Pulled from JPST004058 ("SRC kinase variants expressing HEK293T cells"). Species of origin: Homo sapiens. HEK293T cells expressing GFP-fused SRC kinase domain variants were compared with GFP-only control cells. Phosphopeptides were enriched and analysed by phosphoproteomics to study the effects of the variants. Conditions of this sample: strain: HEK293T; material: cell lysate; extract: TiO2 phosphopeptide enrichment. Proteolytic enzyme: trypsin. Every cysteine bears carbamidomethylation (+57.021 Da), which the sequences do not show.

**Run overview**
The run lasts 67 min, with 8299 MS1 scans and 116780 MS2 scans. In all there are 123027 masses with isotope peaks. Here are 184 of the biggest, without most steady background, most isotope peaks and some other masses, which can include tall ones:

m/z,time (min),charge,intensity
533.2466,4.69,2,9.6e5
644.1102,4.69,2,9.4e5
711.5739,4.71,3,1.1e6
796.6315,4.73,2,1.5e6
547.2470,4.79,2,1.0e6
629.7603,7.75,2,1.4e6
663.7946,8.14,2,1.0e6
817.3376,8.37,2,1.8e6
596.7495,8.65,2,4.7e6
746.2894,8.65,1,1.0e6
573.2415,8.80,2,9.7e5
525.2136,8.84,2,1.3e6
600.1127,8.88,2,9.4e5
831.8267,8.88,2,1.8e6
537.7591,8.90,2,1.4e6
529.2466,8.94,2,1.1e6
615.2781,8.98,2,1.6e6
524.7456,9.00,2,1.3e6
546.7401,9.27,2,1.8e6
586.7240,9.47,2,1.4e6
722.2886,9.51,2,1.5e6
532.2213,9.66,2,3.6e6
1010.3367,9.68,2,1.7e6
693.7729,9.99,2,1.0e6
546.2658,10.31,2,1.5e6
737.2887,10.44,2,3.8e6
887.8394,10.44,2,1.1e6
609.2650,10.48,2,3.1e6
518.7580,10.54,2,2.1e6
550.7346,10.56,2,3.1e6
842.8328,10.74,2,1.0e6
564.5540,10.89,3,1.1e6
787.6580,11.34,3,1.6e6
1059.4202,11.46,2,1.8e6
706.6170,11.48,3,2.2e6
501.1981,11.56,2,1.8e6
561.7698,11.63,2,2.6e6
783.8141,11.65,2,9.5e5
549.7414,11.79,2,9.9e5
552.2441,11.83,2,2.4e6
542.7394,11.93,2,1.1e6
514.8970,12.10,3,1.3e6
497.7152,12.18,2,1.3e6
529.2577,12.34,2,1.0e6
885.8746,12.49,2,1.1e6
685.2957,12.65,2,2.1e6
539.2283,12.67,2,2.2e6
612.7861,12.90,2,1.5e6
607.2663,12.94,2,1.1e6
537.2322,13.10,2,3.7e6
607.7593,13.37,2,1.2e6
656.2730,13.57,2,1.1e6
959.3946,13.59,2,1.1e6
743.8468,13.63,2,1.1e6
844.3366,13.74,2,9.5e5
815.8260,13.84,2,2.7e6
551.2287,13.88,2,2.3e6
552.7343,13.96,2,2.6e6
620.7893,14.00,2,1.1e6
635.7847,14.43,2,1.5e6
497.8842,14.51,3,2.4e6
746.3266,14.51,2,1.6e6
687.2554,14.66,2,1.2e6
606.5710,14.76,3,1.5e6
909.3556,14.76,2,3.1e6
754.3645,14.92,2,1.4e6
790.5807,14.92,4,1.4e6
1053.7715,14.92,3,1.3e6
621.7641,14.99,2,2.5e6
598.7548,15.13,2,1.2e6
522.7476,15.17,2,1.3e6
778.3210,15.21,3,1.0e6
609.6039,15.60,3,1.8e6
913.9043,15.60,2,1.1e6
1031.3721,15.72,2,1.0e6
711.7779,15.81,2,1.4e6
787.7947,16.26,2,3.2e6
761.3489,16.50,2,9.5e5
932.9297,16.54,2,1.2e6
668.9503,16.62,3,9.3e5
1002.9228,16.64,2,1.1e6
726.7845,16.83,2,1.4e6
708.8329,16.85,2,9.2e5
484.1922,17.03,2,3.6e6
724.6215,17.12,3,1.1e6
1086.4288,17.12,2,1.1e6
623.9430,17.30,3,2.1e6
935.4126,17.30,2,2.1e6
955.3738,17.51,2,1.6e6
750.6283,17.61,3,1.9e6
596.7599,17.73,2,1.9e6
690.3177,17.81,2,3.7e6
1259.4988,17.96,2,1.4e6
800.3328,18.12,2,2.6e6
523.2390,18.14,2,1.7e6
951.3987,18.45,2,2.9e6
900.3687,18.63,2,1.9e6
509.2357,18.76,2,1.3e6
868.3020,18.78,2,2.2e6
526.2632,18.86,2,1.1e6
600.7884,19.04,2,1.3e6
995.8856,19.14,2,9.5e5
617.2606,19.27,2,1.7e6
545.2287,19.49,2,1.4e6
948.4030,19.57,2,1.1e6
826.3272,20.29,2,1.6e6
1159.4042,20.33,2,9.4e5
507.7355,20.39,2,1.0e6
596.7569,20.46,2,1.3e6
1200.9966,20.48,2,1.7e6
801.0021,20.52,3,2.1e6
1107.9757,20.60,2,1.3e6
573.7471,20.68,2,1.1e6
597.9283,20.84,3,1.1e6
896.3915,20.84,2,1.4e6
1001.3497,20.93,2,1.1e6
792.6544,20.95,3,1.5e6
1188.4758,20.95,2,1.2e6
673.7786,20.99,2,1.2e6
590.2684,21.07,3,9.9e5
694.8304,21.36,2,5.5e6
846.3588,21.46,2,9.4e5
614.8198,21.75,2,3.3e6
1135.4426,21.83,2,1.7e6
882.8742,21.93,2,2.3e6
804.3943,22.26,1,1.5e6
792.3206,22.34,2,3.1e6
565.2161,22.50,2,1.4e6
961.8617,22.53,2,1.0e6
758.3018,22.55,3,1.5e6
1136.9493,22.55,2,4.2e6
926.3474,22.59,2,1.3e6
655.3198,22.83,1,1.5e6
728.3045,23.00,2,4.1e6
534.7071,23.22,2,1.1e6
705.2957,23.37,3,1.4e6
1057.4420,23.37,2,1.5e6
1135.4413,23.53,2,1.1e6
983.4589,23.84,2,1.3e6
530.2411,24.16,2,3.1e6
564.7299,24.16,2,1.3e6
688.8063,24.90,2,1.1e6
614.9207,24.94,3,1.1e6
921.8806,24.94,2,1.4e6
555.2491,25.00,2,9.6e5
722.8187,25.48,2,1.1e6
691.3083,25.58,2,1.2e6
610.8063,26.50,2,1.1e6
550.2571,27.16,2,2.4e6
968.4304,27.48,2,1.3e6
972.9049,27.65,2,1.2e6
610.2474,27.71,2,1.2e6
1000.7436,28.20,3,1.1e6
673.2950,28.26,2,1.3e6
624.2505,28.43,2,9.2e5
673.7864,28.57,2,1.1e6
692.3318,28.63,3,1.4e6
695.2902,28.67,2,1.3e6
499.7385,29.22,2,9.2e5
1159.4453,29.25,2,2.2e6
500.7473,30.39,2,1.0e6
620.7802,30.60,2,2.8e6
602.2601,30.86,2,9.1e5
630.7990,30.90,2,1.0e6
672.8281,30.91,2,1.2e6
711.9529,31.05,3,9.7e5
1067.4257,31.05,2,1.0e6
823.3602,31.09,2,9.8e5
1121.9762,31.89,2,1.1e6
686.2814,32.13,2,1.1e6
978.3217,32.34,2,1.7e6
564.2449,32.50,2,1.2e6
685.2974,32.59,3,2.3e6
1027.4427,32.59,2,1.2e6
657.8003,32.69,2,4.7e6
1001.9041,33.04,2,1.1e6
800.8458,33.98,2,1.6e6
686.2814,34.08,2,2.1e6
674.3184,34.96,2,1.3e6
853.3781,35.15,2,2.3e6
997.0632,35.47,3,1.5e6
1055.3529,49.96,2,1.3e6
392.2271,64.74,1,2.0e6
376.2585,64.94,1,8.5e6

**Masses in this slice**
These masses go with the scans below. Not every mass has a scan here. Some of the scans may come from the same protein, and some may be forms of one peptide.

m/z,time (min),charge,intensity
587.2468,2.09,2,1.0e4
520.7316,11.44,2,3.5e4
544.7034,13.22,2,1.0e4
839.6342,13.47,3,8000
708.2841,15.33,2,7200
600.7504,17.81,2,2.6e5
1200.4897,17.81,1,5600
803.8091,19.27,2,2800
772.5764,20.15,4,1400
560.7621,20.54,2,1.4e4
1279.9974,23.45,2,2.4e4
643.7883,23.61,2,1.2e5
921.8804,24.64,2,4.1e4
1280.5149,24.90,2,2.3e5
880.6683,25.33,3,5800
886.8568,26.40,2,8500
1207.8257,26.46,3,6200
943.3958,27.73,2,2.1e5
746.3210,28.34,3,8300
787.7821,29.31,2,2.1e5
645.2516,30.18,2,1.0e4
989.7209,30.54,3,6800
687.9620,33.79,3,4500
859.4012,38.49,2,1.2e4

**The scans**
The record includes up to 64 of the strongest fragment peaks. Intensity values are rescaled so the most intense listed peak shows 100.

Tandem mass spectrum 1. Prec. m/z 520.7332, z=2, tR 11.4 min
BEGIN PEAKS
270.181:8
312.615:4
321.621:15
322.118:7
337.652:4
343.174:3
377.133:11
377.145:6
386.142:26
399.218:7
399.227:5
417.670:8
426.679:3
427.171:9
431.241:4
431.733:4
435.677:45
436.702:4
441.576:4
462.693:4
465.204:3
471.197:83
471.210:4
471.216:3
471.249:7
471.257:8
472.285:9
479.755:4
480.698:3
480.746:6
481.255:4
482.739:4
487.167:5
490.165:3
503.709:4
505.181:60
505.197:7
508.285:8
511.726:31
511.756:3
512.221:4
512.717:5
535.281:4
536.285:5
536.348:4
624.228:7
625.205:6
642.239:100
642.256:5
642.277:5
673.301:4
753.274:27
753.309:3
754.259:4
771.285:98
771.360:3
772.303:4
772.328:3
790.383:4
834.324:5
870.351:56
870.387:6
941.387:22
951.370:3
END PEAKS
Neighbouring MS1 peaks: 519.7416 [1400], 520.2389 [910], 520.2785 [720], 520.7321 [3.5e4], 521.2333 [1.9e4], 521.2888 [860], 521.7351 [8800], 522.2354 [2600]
Ions assigned: 505.181 = y3+, 642.239 = y4+, 321.621 = y4++, 771.285 = y5+, 386.142 = y5++, 870.351 = y6+, 435.677 = y6++, 941.387 = y7+, 471.197 = y7++, 270.181 = b3+, 399.227 = b4+, 536.285 = b5+, 487.167 = y3-H2O+, 624.228 = y4-H2O+, 625.205 = y4-NH3+, 312.615 = y4-H2O++, 753.274 = y5-H2O+, 754.259 = y5-NH3+, 377.145 = y5-H2O++, 426.679 = y6-H2O++, 427.171 = y6-NH3++, 508.285 = a5+, 511.726 = parent-H2O++, 512.221 = parent-NH3++
What it could be:
1. VAVEHSY[+79.9663]R (confidence 99%)

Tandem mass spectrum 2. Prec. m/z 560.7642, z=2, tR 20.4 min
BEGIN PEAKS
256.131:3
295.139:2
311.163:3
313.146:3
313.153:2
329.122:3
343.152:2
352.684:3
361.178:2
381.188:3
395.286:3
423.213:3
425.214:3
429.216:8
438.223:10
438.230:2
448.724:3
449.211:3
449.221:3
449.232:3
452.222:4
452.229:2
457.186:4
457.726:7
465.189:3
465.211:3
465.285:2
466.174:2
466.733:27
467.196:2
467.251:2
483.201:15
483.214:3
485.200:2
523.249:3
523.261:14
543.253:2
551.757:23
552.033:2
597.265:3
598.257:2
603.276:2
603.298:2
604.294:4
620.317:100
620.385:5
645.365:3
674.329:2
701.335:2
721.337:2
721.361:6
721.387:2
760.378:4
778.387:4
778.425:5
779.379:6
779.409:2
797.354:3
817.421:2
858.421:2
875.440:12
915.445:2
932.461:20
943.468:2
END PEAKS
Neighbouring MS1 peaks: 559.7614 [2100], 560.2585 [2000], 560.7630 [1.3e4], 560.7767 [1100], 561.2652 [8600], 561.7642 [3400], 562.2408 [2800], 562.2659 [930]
Ions assigned: 452.222 = y4+, 523.261 = y5+, 620.317 = y6+, 721.361 = y7+, 361.178 = y7++, 778.387 = y8+, 875.440 = y9+, 438.223 = y9++, 932.461 = y10+, 466.733 = y10++, 598.257 = b7+, 603.298 = y6-NH3+, 760.378 = y8-H2O+, 381.188 = y8-NH3++, 858.421 = y9-NH3+, 429.216 = y9-H2O++, 915.445 = y10-NH3+, 457.726 = y10-H2O++, 523.249 = y11-H2O++, 483.201 = b6-H2O+, 551.757 = parent-H2O++, 256.131 = int PGT, 313.153 = int GPGT
What it could be:
1. GMGPGTPAGYGR (confidence 99%)

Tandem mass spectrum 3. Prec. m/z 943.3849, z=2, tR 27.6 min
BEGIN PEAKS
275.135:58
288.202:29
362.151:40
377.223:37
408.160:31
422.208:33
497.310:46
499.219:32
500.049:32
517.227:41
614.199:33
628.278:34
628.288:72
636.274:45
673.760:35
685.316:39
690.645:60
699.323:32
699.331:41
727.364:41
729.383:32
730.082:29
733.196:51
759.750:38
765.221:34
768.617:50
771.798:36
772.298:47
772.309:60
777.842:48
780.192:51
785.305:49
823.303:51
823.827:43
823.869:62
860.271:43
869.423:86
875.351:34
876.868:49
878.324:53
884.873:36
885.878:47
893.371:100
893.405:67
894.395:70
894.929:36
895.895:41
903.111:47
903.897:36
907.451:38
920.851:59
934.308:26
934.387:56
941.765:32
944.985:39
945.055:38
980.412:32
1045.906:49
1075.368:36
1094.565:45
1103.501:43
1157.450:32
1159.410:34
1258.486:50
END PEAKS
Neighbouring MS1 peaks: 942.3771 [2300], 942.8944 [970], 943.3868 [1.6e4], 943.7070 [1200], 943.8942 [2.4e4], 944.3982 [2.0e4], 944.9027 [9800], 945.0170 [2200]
Ions assigned: 288.202 = y2+, 628.288 = y4+, 699.323 = y5+, 869.423 = y7+, 517.227 = b4+, 1258.486 = b10+, 499.219 = b4-H2O+, 894.395 = parent-H3PO4++, 934.387 = parent-H2O++
What it could be:
1. HHNQPY[+79.9663]CGIAPY[+79.9663]IR (confidence 90%)

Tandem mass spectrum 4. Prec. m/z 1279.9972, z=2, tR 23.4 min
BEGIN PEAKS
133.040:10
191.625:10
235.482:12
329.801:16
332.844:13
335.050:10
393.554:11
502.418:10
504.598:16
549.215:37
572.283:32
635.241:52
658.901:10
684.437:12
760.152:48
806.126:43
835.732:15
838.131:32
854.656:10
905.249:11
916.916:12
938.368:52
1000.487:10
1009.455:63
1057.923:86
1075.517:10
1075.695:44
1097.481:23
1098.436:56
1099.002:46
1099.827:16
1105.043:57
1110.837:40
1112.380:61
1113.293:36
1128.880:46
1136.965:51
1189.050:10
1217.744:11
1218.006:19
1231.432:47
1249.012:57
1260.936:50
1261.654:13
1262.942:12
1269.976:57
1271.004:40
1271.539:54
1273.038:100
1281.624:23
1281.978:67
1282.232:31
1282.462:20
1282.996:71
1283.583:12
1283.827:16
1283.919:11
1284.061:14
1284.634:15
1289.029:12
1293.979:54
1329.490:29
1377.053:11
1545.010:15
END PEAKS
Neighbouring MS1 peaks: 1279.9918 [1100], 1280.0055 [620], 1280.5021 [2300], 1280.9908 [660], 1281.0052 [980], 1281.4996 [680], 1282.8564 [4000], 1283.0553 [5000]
Ions assigned: 572.283 = y5+, 1098.436 = y21++, 635.241 = b6+, 938.368 = b9+, 1271.004 = parent-H2O++
What it could be:
1. [-17.0265]-QDHPSSM[+15.9949]GVY[+79.9663]GQESGGFSGPGENR (confidence 45%)
2. [-17.0265]-QDHPSSM[+15.9949]GVYGQES[+79.9663]GGFSGPGENR (confidence 5%)
3. [-17.0265]-QDHPSSM[+15.9949]GVYGQESGGFS[+79.9663]GPGENR (confidence 5%)
4. none of these (confidence 45%)
The doubt is over which residue is modified.

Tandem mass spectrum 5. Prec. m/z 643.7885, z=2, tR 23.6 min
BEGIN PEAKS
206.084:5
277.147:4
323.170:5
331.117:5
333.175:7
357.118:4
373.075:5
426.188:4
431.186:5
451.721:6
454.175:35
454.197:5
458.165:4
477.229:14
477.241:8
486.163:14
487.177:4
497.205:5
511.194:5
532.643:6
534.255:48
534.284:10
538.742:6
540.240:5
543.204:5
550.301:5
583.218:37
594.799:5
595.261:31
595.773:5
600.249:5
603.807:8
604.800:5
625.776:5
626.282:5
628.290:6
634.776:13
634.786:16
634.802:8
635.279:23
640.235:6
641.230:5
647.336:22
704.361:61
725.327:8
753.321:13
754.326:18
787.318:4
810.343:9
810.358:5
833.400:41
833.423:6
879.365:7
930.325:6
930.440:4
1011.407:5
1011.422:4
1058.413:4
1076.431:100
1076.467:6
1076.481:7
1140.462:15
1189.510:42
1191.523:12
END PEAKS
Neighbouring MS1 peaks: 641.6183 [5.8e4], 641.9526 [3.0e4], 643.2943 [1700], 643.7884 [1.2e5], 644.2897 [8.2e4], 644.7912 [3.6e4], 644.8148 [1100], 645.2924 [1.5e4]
Ions assigned: 333.175 = y3+, 477.229 = y5+, 534.255 = y6+, 647.336 = y7+, 704.361 = y8+, 833.400 = y9+, 1076.431 = y10+, 1189.510 = y11+, 595.261 = y11++, 454.175 = b3+, 583.218 = b4+, 640.235 = b5+, 753.321 = b6+, 810.343 = b7+, 1011.422 = b10+, 1140.462 = b11+, 1058.413 = y10-H2O+, 879.365 = b8-H2O+, 725.327 = a6+, 594.799 = parent-H3PO4++, 634.786 = parent-H2O++, 635.279 = parent-NH3++, 357.118 = int LY[+79.9663], 486.163 = int LY[+79.9663]E
What it could be:
1. PLY[+79.9663]EGLGSGGEK (confidence 99%)

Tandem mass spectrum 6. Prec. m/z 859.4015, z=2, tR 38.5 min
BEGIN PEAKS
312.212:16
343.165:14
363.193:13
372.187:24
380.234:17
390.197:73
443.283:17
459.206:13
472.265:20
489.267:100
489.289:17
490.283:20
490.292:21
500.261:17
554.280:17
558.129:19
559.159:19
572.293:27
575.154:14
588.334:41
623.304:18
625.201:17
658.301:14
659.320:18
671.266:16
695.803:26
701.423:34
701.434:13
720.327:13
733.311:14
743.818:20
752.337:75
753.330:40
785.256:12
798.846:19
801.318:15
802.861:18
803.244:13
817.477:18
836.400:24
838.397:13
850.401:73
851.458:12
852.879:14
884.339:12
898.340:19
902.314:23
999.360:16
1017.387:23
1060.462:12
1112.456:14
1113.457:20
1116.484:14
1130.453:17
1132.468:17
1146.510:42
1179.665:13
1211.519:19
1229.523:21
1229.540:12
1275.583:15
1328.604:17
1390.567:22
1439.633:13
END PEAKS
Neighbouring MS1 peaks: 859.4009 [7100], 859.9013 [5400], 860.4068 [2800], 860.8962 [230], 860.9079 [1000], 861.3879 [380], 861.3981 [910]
Ions assigned: 390.197 = y3+, 489.267 = y4+, 588.334 = y5+, 701.423 = y6+, 1146.510 = y9+, 1390.567 = y11+, 695.803 = y11++, 752.337 = y12++, 802.861 = y13++, 572.293 = b5+, 659.320 = b6+, 1017.387 = b8+, 1130.453 = b9+, 1229.540 = b10+, 1328.604 = b11+, 372.187 = y3-H2O+, 743.818 = y12-NH3++, 554.280 = b5-H2O+, 884.339 = b7-H2O+, 999.360 = b8-H2O+, 1112.456 = b9-H2O+, 1211.519 = b10-H2O+, 1439.633 = b12-H2O+, 850.401 = parent-H2O++, 343.165 = int VEN, 459.206 = int TLDE
What it could be:
1. LTLDESY[+79.9663]DLVVENK (confidence 99%)

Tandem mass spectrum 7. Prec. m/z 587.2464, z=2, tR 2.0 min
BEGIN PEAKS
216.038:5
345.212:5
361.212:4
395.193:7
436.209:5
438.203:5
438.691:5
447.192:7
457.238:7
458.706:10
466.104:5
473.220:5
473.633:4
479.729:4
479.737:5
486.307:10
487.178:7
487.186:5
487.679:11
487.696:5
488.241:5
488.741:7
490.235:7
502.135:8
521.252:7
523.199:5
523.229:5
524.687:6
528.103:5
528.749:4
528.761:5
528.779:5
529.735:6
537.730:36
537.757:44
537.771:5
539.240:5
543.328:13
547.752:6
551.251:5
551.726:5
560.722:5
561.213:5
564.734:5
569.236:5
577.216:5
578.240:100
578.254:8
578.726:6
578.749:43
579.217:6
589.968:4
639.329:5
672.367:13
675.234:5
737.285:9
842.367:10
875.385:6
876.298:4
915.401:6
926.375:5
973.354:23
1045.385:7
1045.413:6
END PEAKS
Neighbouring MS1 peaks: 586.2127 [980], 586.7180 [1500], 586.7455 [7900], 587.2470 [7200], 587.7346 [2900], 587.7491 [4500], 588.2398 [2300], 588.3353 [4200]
Ions assigned: 486.307 = y4+, 543.328 = y5+, 672.367 = y6+, 915.401 = y7+, 578.240 = parent-H2O++, 578.726 = parent-NH3++
What it could be:
1. EEY[+79.9663]EGPNKK (confidence 75%)
2. none of these (confidence 25%)

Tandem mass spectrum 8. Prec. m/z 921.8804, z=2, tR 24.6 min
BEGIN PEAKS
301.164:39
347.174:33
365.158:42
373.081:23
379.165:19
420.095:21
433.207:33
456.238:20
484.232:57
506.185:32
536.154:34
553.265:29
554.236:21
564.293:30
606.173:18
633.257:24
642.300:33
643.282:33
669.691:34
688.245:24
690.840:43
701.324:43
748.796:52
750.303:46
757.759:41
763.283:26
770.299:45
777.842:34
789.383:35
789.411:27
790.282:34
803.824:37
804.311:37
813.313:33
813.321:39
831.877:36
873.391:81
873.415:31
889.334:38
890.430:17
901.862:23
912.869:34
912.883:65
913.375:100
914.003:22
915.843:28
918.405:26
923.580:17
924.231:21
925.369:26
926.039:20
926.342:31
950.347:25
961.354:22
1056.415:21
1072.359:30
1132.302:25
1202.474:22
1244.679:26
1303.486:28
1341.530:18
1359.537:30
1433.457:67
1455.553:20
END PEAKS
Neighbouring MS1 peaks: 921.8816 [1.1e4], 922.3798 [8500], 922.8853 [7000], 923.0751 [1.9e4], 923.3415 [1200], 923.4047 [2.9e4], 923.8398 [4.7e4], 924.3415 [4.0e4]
Ions assigned: 553.265 = y4+, 1359.537 = y10+, 748.796 = y11++, 347.174 = b3+, 484.232 = b4+, 642.300 = b6+, 789.383 = b7+, 918.405 = b8+, 1341.530 = y10-H2O+, 803.824 = y12-H2O++, 804.311 = y12-NH3++, 456.238 = a4+, 912.869 = parent-H2O++, 913.375 = parent-NH3++, 379.165 = int YSQ
What it could be:
1. FAQHGTFEY[+79.9663]EYSQR (confidence 80%)
2. FAQHGTFEYEY[+79.9663]SQR (confidence 5%)
3. none of these (confidence 15%)
The doubt is over which residue is modified.

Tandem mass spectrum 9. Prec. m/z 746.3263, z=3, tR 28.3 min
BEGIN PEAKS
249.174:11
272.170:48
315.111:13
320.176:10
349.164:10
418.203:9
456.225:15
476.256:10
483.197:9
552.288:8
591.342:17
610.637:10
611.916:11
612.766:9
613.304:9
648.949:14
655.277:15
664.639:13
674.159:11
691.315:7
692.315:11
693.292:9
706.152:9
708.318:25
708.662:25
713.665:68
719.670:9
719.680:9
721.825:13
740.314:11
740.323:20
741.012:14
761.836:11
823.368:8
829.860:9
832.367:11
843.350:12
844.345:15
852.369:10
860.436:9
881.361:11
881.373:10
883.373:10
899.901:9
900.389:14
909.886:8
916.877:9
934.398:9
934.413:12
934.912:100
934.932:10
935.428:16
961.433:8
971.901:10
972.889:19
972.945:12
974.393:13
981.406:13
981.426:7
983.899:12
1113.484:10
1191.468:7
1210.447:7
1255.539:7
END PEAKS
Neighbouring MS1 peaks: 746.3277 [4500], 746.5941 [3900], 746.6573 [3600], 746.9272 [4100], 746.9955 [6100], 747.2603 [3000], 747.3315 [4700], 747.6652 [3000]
Ions assigned: 272.170 = y2+, 852.369 = y6+, 881.361 = y13++, 916.877 = y14++, 476.256 = b4+, 613.304 = b5+, 693.292 = b11++, 843.350 = b13++, 899.901 = b14++, 591.342 = y5-H3PO4+, 832.367 = y13-H3PO4++, 971.901 = y15-H2O++, 349.164 = b6-NH3++, 456.225 = b8-H2O++, 934.413 = b15-H3PO4++, 974.393 = b15-H2O++, 713.665 = parent-H3PO4+++, 740.323 = parent-H2O+++
What it could be:
1. YLQAHTQSVY[+79.9663]NYHLS[+79.9663]PR (confidence 85%)
2. YLQAHTQS[+79.9663]VYNYHLS[+79.9663]PR (confidence 5%)
The doubt is over which residue is modified.

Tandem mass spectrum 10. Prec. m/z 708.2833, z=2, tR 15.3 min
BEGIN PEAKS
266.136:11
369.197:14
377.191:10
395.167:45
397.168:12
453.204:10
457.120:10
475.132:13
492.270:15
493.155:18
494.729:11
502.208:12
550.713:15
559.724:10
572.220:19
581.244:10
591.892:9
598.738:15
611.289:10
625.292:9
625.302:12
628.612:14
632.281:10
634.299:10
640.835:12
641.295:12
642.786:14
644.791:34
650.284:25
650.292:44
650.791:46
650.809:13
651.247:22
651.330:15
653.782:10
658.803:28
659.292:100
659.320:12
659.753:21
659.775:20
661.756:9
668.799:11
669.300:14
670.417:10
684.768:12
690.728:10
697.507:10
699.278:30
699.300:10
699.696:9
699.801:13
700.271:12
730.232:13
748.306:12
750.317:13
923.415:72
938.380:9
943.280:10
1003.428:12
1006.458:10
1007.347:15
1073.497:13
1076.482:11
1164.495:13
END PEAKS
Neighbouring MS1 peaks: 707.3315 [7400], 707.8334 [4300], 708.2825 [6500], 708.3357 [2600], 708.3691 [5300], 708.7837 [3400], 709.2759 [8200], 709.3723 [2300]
Ions assigned: 625.292 = y5+, 923.415 = y8+, 1007.347 = b9+, 453.204 = y8-H2O++, 1006.458 = y9-H3PO4+, 395.167 = b4-H3PO4+, 475.132 = b4-H2O+, 659.292 = parent-H3PO4++, 699.278 = parent-H2O++
What it could be:
1. HSST[+79.9663]PNSSEFSR (confidence 60%)
2. HS[+79.9663]STPNSSEFSR (confidence 25%)
3. HSS[+79.9663]TPNSSEFSR (confidence 5%)
The doubt is over which residue is modified.

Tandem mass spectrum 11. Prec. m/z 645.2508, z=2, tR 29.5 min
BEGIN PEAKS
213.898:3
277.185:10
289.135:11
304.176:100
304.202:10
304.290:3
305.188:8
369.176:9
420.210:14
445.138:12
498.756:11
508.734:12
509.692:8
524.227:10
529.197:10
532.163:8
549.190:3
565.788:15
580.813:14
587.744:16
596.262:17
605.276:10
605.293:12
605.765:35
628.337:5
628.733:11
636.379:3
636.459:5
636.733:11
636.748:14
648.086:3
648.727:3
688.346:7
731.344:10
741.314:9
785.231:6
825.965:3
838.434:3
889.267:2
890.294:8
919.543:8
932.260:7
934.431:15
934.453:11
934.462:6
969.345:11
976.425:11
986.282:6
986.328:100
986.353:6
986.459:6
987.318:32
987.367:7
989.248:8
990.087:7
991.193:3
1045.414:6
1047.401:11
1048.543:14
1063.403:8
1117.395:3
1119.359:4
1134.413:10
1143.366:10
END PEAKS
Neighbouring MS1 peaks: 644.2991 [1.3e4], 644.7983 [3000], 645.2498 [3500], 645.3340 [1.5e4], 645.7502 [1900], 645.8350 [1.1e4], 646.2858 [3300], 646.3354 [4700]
Ions assigned: 549.190 = y3+, 889.267 = y5+, 445.138 = y5++, 986.328 = y6+, 304.176 = b2+, 741.314 = b5+, 289.135 = y2-NH3+, 532.163 = y3-NH3+, 596.262 = parent-H3PO4++, 636.733 = parent-NH3++
What it could be:
1. RFPPY[+79.9663]Y[+79.9663]MR (confidence 85%)
2. none of these (confidence 15%)

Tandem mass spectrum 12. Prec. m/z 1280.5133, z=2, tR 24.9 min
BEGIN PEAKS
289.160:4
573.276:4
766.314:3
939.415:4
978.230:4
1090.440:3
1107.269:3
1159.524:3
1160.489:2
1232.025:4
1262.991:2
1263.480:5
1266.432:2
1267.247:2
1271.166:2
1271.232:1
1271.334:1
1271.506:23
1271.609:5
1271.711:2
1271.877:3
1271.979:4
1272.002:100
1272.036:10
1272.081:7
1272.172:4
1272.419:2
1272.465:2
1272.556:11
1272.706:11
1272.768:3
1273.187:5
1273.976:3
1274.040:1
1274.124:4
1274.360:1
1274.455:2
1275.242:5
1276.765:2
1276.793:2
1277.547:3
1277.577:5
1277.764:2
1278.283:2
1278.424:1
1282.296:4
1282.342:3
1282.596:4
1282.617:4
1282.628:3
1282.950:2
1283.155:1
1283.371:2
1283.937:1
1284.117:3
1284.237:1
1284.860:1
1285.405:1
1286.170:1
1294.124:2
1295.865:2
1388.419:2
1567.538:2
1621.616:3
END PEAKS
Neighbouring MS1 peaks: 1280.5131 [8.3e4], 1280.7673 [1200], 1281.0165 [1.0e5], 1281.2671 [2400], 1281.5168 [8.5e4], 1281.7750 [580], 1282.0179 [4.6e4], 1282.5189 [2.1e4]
Ions assigned: 289.160 = y2+, 1621.616 = y15+, 1090.440 = y21++, 939.415 = b9+, 1271.506 = parent-H2O++, 1272.002 = parent-NH3++
What it could be:
1. QDHPSSMGVY[+79.9663]GQESGGFSGPGENR (confidence 35%)
2. QDHPSSMGVYGQESGGFS[+79.9663]GPGENR (confidence 15%)
3. QDHPSSMGVYGQES[+79.9663]GGFSGPGENR (confidence 10%)
4. none of these (confidence 40%)
The doubt is over which residue is modified.

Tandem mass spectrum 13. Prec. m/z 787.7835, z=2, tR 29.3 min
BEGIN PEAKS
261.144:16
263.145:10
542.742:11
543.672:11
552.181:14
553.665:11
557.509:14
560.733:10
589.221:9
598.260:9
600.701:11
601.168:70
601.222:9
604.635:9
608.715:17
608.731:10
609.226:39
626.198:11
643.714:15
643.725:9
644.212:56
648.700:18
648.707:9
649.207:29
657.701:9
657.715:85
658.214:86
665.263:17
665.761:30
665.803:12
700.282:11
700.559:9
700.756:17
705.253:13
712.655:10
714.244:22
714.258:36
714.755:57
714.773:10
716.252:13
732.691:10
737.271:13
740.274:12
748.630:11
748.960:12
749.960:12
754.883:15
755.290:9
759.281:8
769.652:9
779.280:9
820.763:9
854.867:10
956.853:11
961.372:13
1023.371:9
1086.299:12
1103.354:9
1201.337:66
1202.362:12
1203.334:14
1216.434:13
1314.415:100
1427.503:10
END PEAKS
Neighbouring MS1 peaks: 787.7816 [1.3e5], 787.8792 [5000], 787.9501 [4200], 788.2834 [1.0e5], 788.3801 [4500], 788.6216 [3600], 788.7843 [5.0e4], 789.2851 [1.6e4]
Ions assigned: 261.144 = y2+, 1086.299 = b9+, 1201.337 = b10+, 601.168 = b10++, 1314.415 = b11+, 657.715 = b11++, 1427.503 = b12+, 714.258 = b12++, 1103.354 = b10-H3PO4+, 552.181 = b10-H3PO4++, 1216.434 = b11-H3PO4+, 608.731 = b11-H3PO4++, 648.707 = b11-H2O++, 665.263 = b12-H3PO4++, 705.253 = b12-H2O++, 779.280 = parent-NH3++, 658.214 = b11++ 13C, 714.755 = b12++ 13C
What it could be:
1. SGYHDDS[+79.9663]DEDLLE (confidence 45%)
2. S[+79.9663]GYHDDSDEDLLE (confidence 40%)
The doubt is over which residue is modified.

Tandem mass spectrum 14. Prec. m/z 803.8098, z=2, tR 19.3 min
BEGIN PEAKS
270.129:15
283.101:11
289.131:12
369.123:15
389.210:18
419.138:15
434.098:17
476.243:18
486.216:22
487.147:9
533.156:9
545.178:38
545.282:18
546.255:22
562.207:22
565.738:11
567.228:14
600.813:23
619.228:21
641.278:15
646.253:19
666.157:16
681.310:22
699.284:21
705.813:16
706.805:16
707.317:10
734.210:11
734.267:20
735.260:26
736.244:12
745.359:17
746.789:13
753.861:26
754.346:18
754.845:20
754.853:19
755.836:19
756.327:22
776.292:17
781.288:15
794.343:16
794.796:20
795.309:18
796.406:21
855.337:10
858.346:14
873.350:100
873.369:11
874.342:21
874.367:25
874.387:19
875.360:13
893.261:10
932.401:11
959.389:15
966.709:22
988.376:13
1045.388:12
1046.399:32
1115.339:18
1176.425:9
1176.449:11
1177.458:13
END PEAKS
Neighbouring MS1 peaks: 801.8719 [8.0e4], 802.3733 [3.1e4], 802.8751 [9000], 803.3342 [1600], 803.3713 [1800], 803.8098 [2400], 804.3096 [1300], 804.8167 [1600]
Ions assigned: 389.210 = y4+, 476.243 = y5+, 776.292 = y7+, 873.350 = y8+, 988.376 = y9+, 1045.388 = y10+, 1176.449 = y11+, 746.789 = y14++, 562.207 = b6+, 619.228 = b7+, 734.267 = b8+, 855.337 = y8-H2O+, 545.178 = b6-NH3+, 794.796 = parent-H2O++, 1177.458 = y11+ 13C
What it could be:
1. GGAMNMGDPY[+79.9663]GSGGQK (confidence 98%)

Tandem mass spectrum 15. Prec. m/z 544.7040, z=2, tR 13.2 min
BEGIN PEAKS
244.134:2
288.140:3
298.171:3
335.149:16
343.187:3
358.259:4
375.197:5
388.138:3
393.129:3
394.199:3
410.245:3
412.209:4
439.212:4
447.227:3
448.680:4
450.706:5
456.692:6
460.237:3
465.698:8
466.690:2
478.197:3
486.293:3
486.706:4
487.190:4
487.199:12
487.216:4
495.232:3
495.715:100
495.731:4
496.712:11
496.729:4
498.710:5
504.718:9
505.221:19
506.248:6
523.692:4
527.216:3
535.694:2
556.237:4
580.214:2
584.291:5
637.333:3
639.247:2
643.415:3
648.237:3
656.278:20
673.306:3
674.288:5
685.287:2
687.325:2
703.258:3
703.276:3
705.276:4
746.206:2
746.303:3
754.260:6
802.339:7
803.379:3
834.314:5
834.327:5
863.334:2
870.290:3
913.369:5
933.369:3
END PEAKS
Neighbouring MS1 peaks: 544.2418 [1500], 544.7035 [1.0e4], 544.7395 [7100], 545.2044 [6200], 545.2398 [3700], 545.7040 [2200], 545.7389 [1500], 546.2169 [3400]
Ions assigned: 335.149 = y2+, 746.206 = y5+, 343.187 = b2+, 754.260 = b5+, 648.237 = y5-H3PO4+, 834.314 = y6-H3PO4+, 412.209 = b3-H3PO4+, 656.278 = b5-H3PO4+, 495.715 = parent-H3PO4++, 535.694 = parent-H2O++
What it could be:
1. RWS[+79.9663]EDCR (confidence 95%)

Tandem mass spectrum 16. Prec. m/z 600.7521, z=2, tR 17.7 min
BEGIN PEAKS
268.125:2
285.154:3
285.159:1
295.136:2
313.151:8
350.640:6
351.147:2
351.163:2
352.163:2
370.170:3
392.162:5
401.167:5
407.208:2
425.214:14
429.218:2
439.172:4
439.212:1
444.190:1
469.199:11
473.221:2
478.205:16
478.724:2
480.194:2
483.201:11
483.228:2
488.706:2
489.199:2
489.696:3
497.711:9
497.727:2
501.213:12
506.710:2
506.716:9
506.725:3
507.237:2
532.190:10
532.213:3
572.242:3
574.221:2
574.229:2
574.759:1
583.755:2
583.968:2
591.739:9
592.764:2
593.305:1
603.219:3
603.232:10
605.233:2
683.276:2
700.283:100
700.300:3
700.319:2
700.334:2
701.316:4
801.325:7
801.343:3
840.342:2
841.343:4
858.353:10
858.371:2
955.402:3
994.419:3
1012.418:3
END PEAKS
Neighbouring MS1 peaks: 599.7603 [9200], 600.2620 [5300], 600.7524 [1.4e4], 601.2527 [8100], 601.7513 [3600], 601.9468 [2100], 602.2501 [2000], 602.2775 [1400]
Compared with scan 2, the neutral mass is about 79.98 Da heavier. Shifted by that mass, divided by the ion's charge: that scan's y4+ to 532.190, y5+ to 603.232, y6+ to 700.283, y7+ to 801.325, y7++ to 401.167.
Ions assigned: 532.190 = y4+, 603.232 = y5+, 700.283 = y6+, 350.640 = y6++, 801.325 = y7+, 401.167 = y7++, 858.353 = y8+, 955.402 = y9+, 478.205 = y9++, 1012.418 = y10+, 506.716 = y10++, 572.242 = y11++, 501.213 = b6+, 392.162 = y7-H2O++, 840.342 = y8-H2O+, 469.199 = y9-H2O++, 994.419 = y10-H2O+, 497.711 = y10-H2O++, 483.201 = b6-H2O+, 591.739 = parent-H2O++, 313.151 = int GPGT
What it could be:
1. GMGPGTPAGY[+79.9663]GR (confidence 90%)

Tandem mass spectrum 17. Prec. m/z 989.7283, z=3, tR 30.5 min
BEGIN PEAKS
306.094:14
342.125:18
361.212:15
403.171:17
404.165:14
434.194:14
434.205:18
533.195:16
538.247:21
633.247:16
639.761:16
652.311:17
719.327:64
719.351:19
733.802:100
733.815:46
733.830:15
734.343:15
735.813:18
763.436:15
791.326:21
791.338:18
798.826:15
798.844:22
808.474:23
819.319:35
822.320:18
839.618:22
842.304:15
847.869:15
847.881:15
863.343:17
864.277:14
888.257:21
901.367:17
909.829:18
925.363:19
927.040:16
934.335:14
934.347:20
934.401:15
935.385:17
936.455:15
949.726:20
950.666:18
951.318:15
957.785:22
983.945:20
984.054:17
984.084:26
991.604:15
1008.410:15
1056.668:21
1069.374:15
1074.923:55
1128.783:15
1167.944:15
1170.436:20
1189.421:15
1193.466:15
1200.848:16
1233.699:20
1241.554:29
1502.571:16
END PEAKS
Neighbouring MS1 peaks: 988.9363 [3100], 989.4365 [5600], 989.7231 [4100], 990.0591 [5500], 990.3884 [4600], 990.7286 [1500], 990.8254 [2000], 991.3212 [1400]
Ions assigned: 361.212 = y3+, 719.327 = y6+, 733.802 = y12++, 1074.923 = y17++, 1167.944 = y19++, 403.171 = b4+, 633.247 = b6+, 819.319 = b8+, 934.347 = b9+, 1008.410 = y16-H2O++, 791.326 = a8+, 984.054 = parent-NH3+++
What it could be:
1. GDMVTEDADPY[+79.9663]VQPEDENYENDSVR (confidence 90%)

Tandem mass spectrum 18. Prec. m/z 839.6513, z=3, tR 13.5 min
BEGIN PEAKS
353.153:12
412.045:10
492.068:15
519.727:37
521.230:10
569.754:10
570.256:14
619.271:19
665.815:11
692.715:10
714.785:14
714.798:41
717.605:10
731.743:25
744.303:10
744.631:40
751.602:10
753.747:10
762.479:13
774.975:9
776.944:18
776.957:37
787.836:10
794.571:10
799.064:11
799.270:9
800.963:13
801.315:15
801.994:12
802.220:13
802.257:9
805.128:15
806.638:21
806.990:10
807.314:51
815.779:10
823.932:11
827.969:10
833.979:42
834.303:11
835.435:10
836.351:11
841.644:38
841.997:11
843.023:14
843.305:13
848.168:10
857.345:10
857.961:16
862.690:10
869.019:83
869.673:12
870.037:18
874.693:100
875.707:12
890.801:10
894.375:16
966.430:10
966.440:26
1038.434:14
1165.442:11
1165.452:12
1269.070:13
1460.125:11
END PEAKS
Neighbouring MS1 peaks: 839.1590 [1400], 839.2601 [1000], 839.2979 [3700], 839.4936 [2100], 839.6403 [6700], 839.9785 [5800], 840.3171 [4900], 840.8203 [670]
Ions assigned: 619.271 = y6+, 894.375 = y9+, 1038.434 = y11+, 519.727 = y11++, 731.743 = b13-NH3++, 890.801 = b17-NH3++, 806.990 = parent-H3PO4+++, 833.979 = parent-NH3+++
What it could be:
1. S[+79.9663]TPESGDSDKES[+79.9663]VGSSSTSNEGGR (confidence 10%)
2. ST[+79.9663]PESGDSDKES[+79.9663]VGSSSTSNEGGR (confidence 10%)
3. STPES[+79.9663]GDSDKES[+79.9663]VGSSSTSNEGGR (confidence 5%)
4. S[+79.9663]TPESGDS[+79.9663]DKESVGSSSTSNEGGR (confidence 5%)
5. none of these (confidence 70%)
The doubt is over which residue is modified.

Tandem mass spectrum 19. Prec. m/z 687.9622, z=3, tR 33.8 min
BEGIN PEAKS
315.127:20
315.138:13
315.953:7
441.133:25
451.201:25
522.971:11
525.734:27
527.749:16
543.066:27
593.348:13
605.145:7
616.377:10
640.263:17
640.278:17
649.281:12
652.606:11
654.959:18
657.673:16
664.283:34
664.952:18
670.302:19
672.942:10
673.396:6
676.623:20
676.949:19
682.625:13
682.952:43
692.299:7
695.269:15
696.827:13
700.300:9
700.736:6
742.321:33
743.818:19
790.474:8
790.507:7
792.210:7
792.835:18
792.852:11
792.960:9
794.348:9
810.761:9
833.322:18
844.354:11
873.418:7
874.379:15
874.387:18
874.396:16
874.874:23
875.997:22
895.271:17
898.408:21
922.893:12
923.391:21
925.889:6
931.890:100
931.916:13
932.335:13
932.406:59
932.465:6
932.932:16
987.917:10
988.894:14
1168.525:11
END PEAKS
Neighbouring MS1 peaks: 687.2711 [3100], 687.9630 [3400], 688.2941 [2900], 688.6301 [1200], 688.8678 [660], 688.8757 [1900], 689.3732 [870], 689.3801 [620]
Ions assigned: 616.377 = y5+, 1168.525 = y9+, 649.281 = y10++, 742.321 = y11++, 792.852 = y12++, 874.379 = y13++, 931.890 = y14++, 664.283 = y15+++, 315.127 = b3+, 898.408 = y7-H2O+, 640.278 = y10-H2O++, 922.893 = y14-H2O++, 874.874 = y13++ 13C, 923.391 = y14-H2O++ 13C
What it could be:
1. AQDYTWEDHGY[+79.9663]SLIQR (confidence 90%)

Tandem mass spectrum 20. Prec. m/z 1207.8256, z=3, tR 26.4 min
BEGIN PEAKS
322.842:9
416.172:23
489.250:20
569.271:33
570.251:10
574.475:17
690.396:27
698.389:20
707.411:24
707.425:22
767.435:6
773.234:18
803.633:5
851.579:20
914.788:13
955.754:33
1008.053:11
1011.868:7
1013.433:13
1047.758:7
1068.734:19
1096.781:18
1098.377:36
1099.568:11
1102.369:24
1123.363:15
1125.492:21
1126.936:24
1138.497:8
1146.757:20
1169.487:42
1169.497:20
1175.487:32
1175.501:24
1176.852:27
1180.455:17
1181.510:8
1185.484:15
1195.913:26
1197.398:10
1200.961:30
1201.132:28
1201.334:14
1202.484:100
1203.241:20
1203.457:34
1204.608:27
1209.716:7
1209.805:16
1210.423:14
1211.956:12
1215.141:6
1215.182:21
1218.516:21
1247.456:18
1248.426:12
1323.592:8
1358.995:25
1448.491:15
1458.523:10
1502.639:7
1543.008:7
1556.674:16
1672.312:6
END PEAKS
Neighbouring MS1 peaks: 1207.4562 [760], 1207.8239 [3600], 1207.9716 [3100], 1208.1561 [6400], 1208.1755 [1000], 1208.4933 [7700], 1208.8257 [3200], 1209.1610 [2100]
Ions assigned: none made
What it could be: none found

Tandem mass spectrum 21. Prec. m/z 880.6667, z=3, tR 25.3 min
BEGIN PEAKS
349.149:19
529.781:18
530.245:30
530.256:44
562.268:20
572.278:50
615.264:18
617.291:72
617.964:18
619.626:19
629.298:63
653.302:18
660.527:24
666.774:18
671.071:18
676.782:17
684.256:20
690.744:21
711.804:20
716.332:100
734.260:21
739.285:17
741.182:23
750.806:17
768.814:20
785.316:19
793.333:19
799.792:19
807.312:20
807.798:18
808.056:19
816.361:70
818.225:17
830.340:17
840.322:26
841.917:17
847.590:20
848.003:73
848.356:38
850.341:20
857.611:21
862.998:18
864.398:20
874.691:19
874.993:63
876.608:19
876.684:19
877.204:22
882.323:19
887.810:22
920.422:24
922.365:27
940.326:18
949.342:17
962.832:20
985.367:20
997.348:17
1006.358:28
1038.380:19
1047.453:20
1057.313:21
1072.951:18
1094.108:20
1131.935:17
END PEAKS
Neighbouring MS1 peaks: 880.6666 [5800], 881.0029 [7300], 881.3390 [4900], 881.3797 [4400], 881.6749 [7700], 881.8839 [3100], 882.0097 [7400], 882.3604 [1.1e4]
Ions assigned: 572.278 = y5+, 629.298 = y6+, 716.332 = y7+, 920.422 = y9+, 1038.380 = y19++, 840.322 = b8+, 684.256 = b12++, 962.832 = b17++, 1006.358 = b18++, 922.365 = b9-NH3+, 997.348 = b18-H2O++, 848.003 = parent-H3PO4+++, 874.993 = parent-NH3+++, 349.149 = int GGFS
What it could be:
1. QDHPSSMGVY[+79.9663]GQES[+79.9663]GGFSGPGENR (confidence 75%)
2. QDHPS[+79.9663]SMGVYGQES[+79.9663]GGFSGPGENR (confidence 5%)
3. none of these (confidence 20%)
The doubt is over which residue is modified.

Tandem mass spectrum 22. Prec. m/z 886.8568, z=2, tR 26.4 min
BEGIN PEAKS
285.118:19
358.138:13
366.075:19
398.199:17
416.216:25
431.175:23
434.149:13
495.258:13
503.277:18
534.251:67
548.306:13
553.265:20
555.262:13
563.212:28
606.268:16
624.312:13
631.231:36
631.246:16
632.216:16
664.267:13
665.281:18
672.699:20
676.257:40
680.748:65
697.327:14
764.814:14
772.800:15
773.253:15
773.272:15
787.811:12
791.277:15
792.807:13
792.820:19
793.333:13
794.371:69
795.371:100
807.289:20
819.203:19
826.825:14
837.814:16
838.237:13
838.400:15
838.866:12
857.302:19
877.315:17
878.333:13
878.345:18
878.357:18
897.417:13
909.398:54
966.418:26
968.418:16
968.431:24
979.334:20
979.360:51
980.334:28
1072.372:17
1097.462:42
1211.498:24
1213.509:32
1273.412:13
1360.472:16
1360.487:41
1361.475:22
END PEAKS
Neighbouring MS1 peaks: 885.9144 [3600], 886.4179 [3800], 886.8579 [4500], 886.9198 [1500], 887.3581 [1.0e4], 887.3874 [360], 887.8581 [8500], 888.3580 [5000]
Ions assigned: 534.251 = y6+, 697.327 = y7+, 794.371 = y8+, 909.398 = y9+, 966.418 = y10+, 1097.462 = y11+, 1211.498 = y12+, 792.820 = y17++, 431.175 = b6+, 676.257 = b8+, 807.289 = b9+, 979.334 = b11+, 878.345 = parent-NH3++
What it could be:
1. MGGGGAMNMGDPYGSGGQ[+0.9840]K (confidence 90%)

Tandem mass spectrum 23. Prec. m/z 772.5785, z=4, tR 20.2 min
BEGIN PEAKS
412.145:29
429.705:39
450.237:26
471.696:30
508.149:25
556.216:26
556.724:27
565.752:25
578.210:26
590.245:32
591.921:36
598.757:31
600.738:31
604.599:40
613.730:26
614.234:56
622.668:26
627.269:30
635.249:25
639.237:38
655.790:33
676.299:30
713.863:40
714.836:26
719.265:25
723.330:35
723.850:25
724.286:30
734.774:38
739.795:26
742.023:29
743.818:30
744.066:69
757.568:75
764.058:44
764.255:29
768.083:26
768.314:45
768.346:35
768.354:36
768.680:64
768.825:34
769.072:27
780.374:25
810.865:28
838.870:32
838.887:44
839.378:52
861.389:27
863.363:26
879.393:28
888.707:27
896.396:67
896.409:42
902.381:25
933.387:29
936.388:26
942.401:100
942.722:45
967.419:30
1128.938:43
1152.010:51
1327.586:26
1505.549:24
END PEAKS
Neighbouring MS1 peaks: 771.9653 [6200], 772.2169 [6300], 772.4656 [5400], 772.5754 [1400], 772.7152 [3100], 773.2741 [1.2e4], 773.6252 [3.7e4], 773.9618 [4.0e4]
Ions assigned: 838.870 = y15++, 1152.010 = y22++, 768.346 = y22+++, 861.389 = y25+++, 942.401 = y26+++, 743.818 = y27++++, 578.210 = b10++, 613.730 = b11++, 734.774 = b14++, 768.083 = parent-H2O++++, 768.314 = parent-NH3++++, 744.066 = y27++++ 13C, 768.680 = y22+++ 13C, 839.378 = y15++ 13C
What it could be:
1. DFY[+79.9663]AAHPSADAANGSNEDRGEVADEDKR (confidence 90%)

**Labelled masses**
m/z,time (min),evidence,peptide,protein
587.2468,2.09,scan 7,EEY[+79.9663]EGPNKK (uncertain),"SFPQ, if the peptide is right"
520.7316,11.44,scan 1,VAVEHSY[+79.9663]R,ZNF574
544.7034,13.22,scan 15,RWS[+79.9663]EDCR,ERF
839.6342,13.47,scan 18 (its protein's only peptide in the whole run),S[+79.9663]TPESGDSDKES[+79.9663]VGSSSTSNEGGR (only a guess),"OTUD7B, if the peptide is right (rests on one peptide)"
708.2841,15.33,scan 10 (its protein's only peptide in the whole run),HSST[+79.9663]PNSSEFSR (site uncertain),SREK1IP1 (rests on one peptide)
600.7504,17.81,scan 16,GMGPGTPAGY[+79.9663]GR,SFPQ
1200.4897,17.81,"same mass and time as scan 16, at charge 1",GMGPGTPAGY[+79.9663]GR,SFPQ
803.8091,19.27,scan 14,GGAMNMGDPY[+79.9663]GSGGQK,SFPQ
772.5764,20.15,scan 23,DFY[+79.9663]AAHPSADAANGSNEDRGEVADEDKR,BMI1
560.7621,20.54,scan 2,GMGPGTPAGYGR,SFPQ
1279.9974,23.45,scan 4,[-17.0265]-QDHPSSM[+15.9949]GVY[+79.9663]GQESGGFSGPGENR (only a guess),"EWSR1, if the peptide is right"
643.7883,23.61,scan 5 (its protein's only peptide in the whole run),PLY[+79.9663]EGLGSGGEK,ACTR10 (rests on one peptide)
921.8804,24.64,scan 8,FAQHGTFEY[+79.9663]EYSQR (site uncertain),SFPQ
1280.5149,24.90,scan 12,QDHPSSMGVY[+79.9663]GQESGGFSGPGENR (only a guess),"EWSR1, if the peptide is right"
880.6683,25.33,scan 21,QDHPSSMGVY[+79.9663]GQES[+79.9663]GGFSGPGENR (uncertain),"EWSR1, if the peptide is right"
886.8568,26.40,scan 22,MGGGGAMNMGDPYGSGGQ[+0.9840]K,SFPQ
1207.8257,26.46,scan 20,unknown,-
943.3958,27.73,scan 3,HHNQPY[+79.9663]CGIAPY[+79.9663]IR,SNRNP70
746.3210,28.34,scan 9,YLQAHTQSVY[+79.9663]NYHLS[+79.9663]PR (site uncertain),ERF
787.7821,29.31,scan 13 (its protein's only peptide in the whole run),SGYHDDS[+79.9663]DEDLLE (site uncertain),SORT1 (rests on one peptide)
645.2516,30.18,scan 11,RFPPY[+79.9663]Y[+79.9663]MR,YBX1
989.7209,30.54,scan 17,GDMVTEDADPY[+79.9663]VQPEDENYENDSVR,DTNA
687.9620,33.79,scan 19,AQDYTWEDHGY[+79.9663]SLIQR,SESN2
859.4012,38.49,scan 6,LTLDESY[+79.9663]DLVVENK,SEC23IP

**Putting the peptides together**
- Scans 2, 8, 14, 16 and 22: 4 peptides of Splicing factor, proline- and glutamine-rich (SFPQ, P23246). These scans cover residues 480-493, 612-630 and 682-693 of its 707 residues. Scan 7 may belong here too.
- Scans 9 and 15: 2 peptides of ETS domain-containing transcription factor ERF (ERF, P50548). These scans cover residues 313-329 and 487-493 of its 548 residues.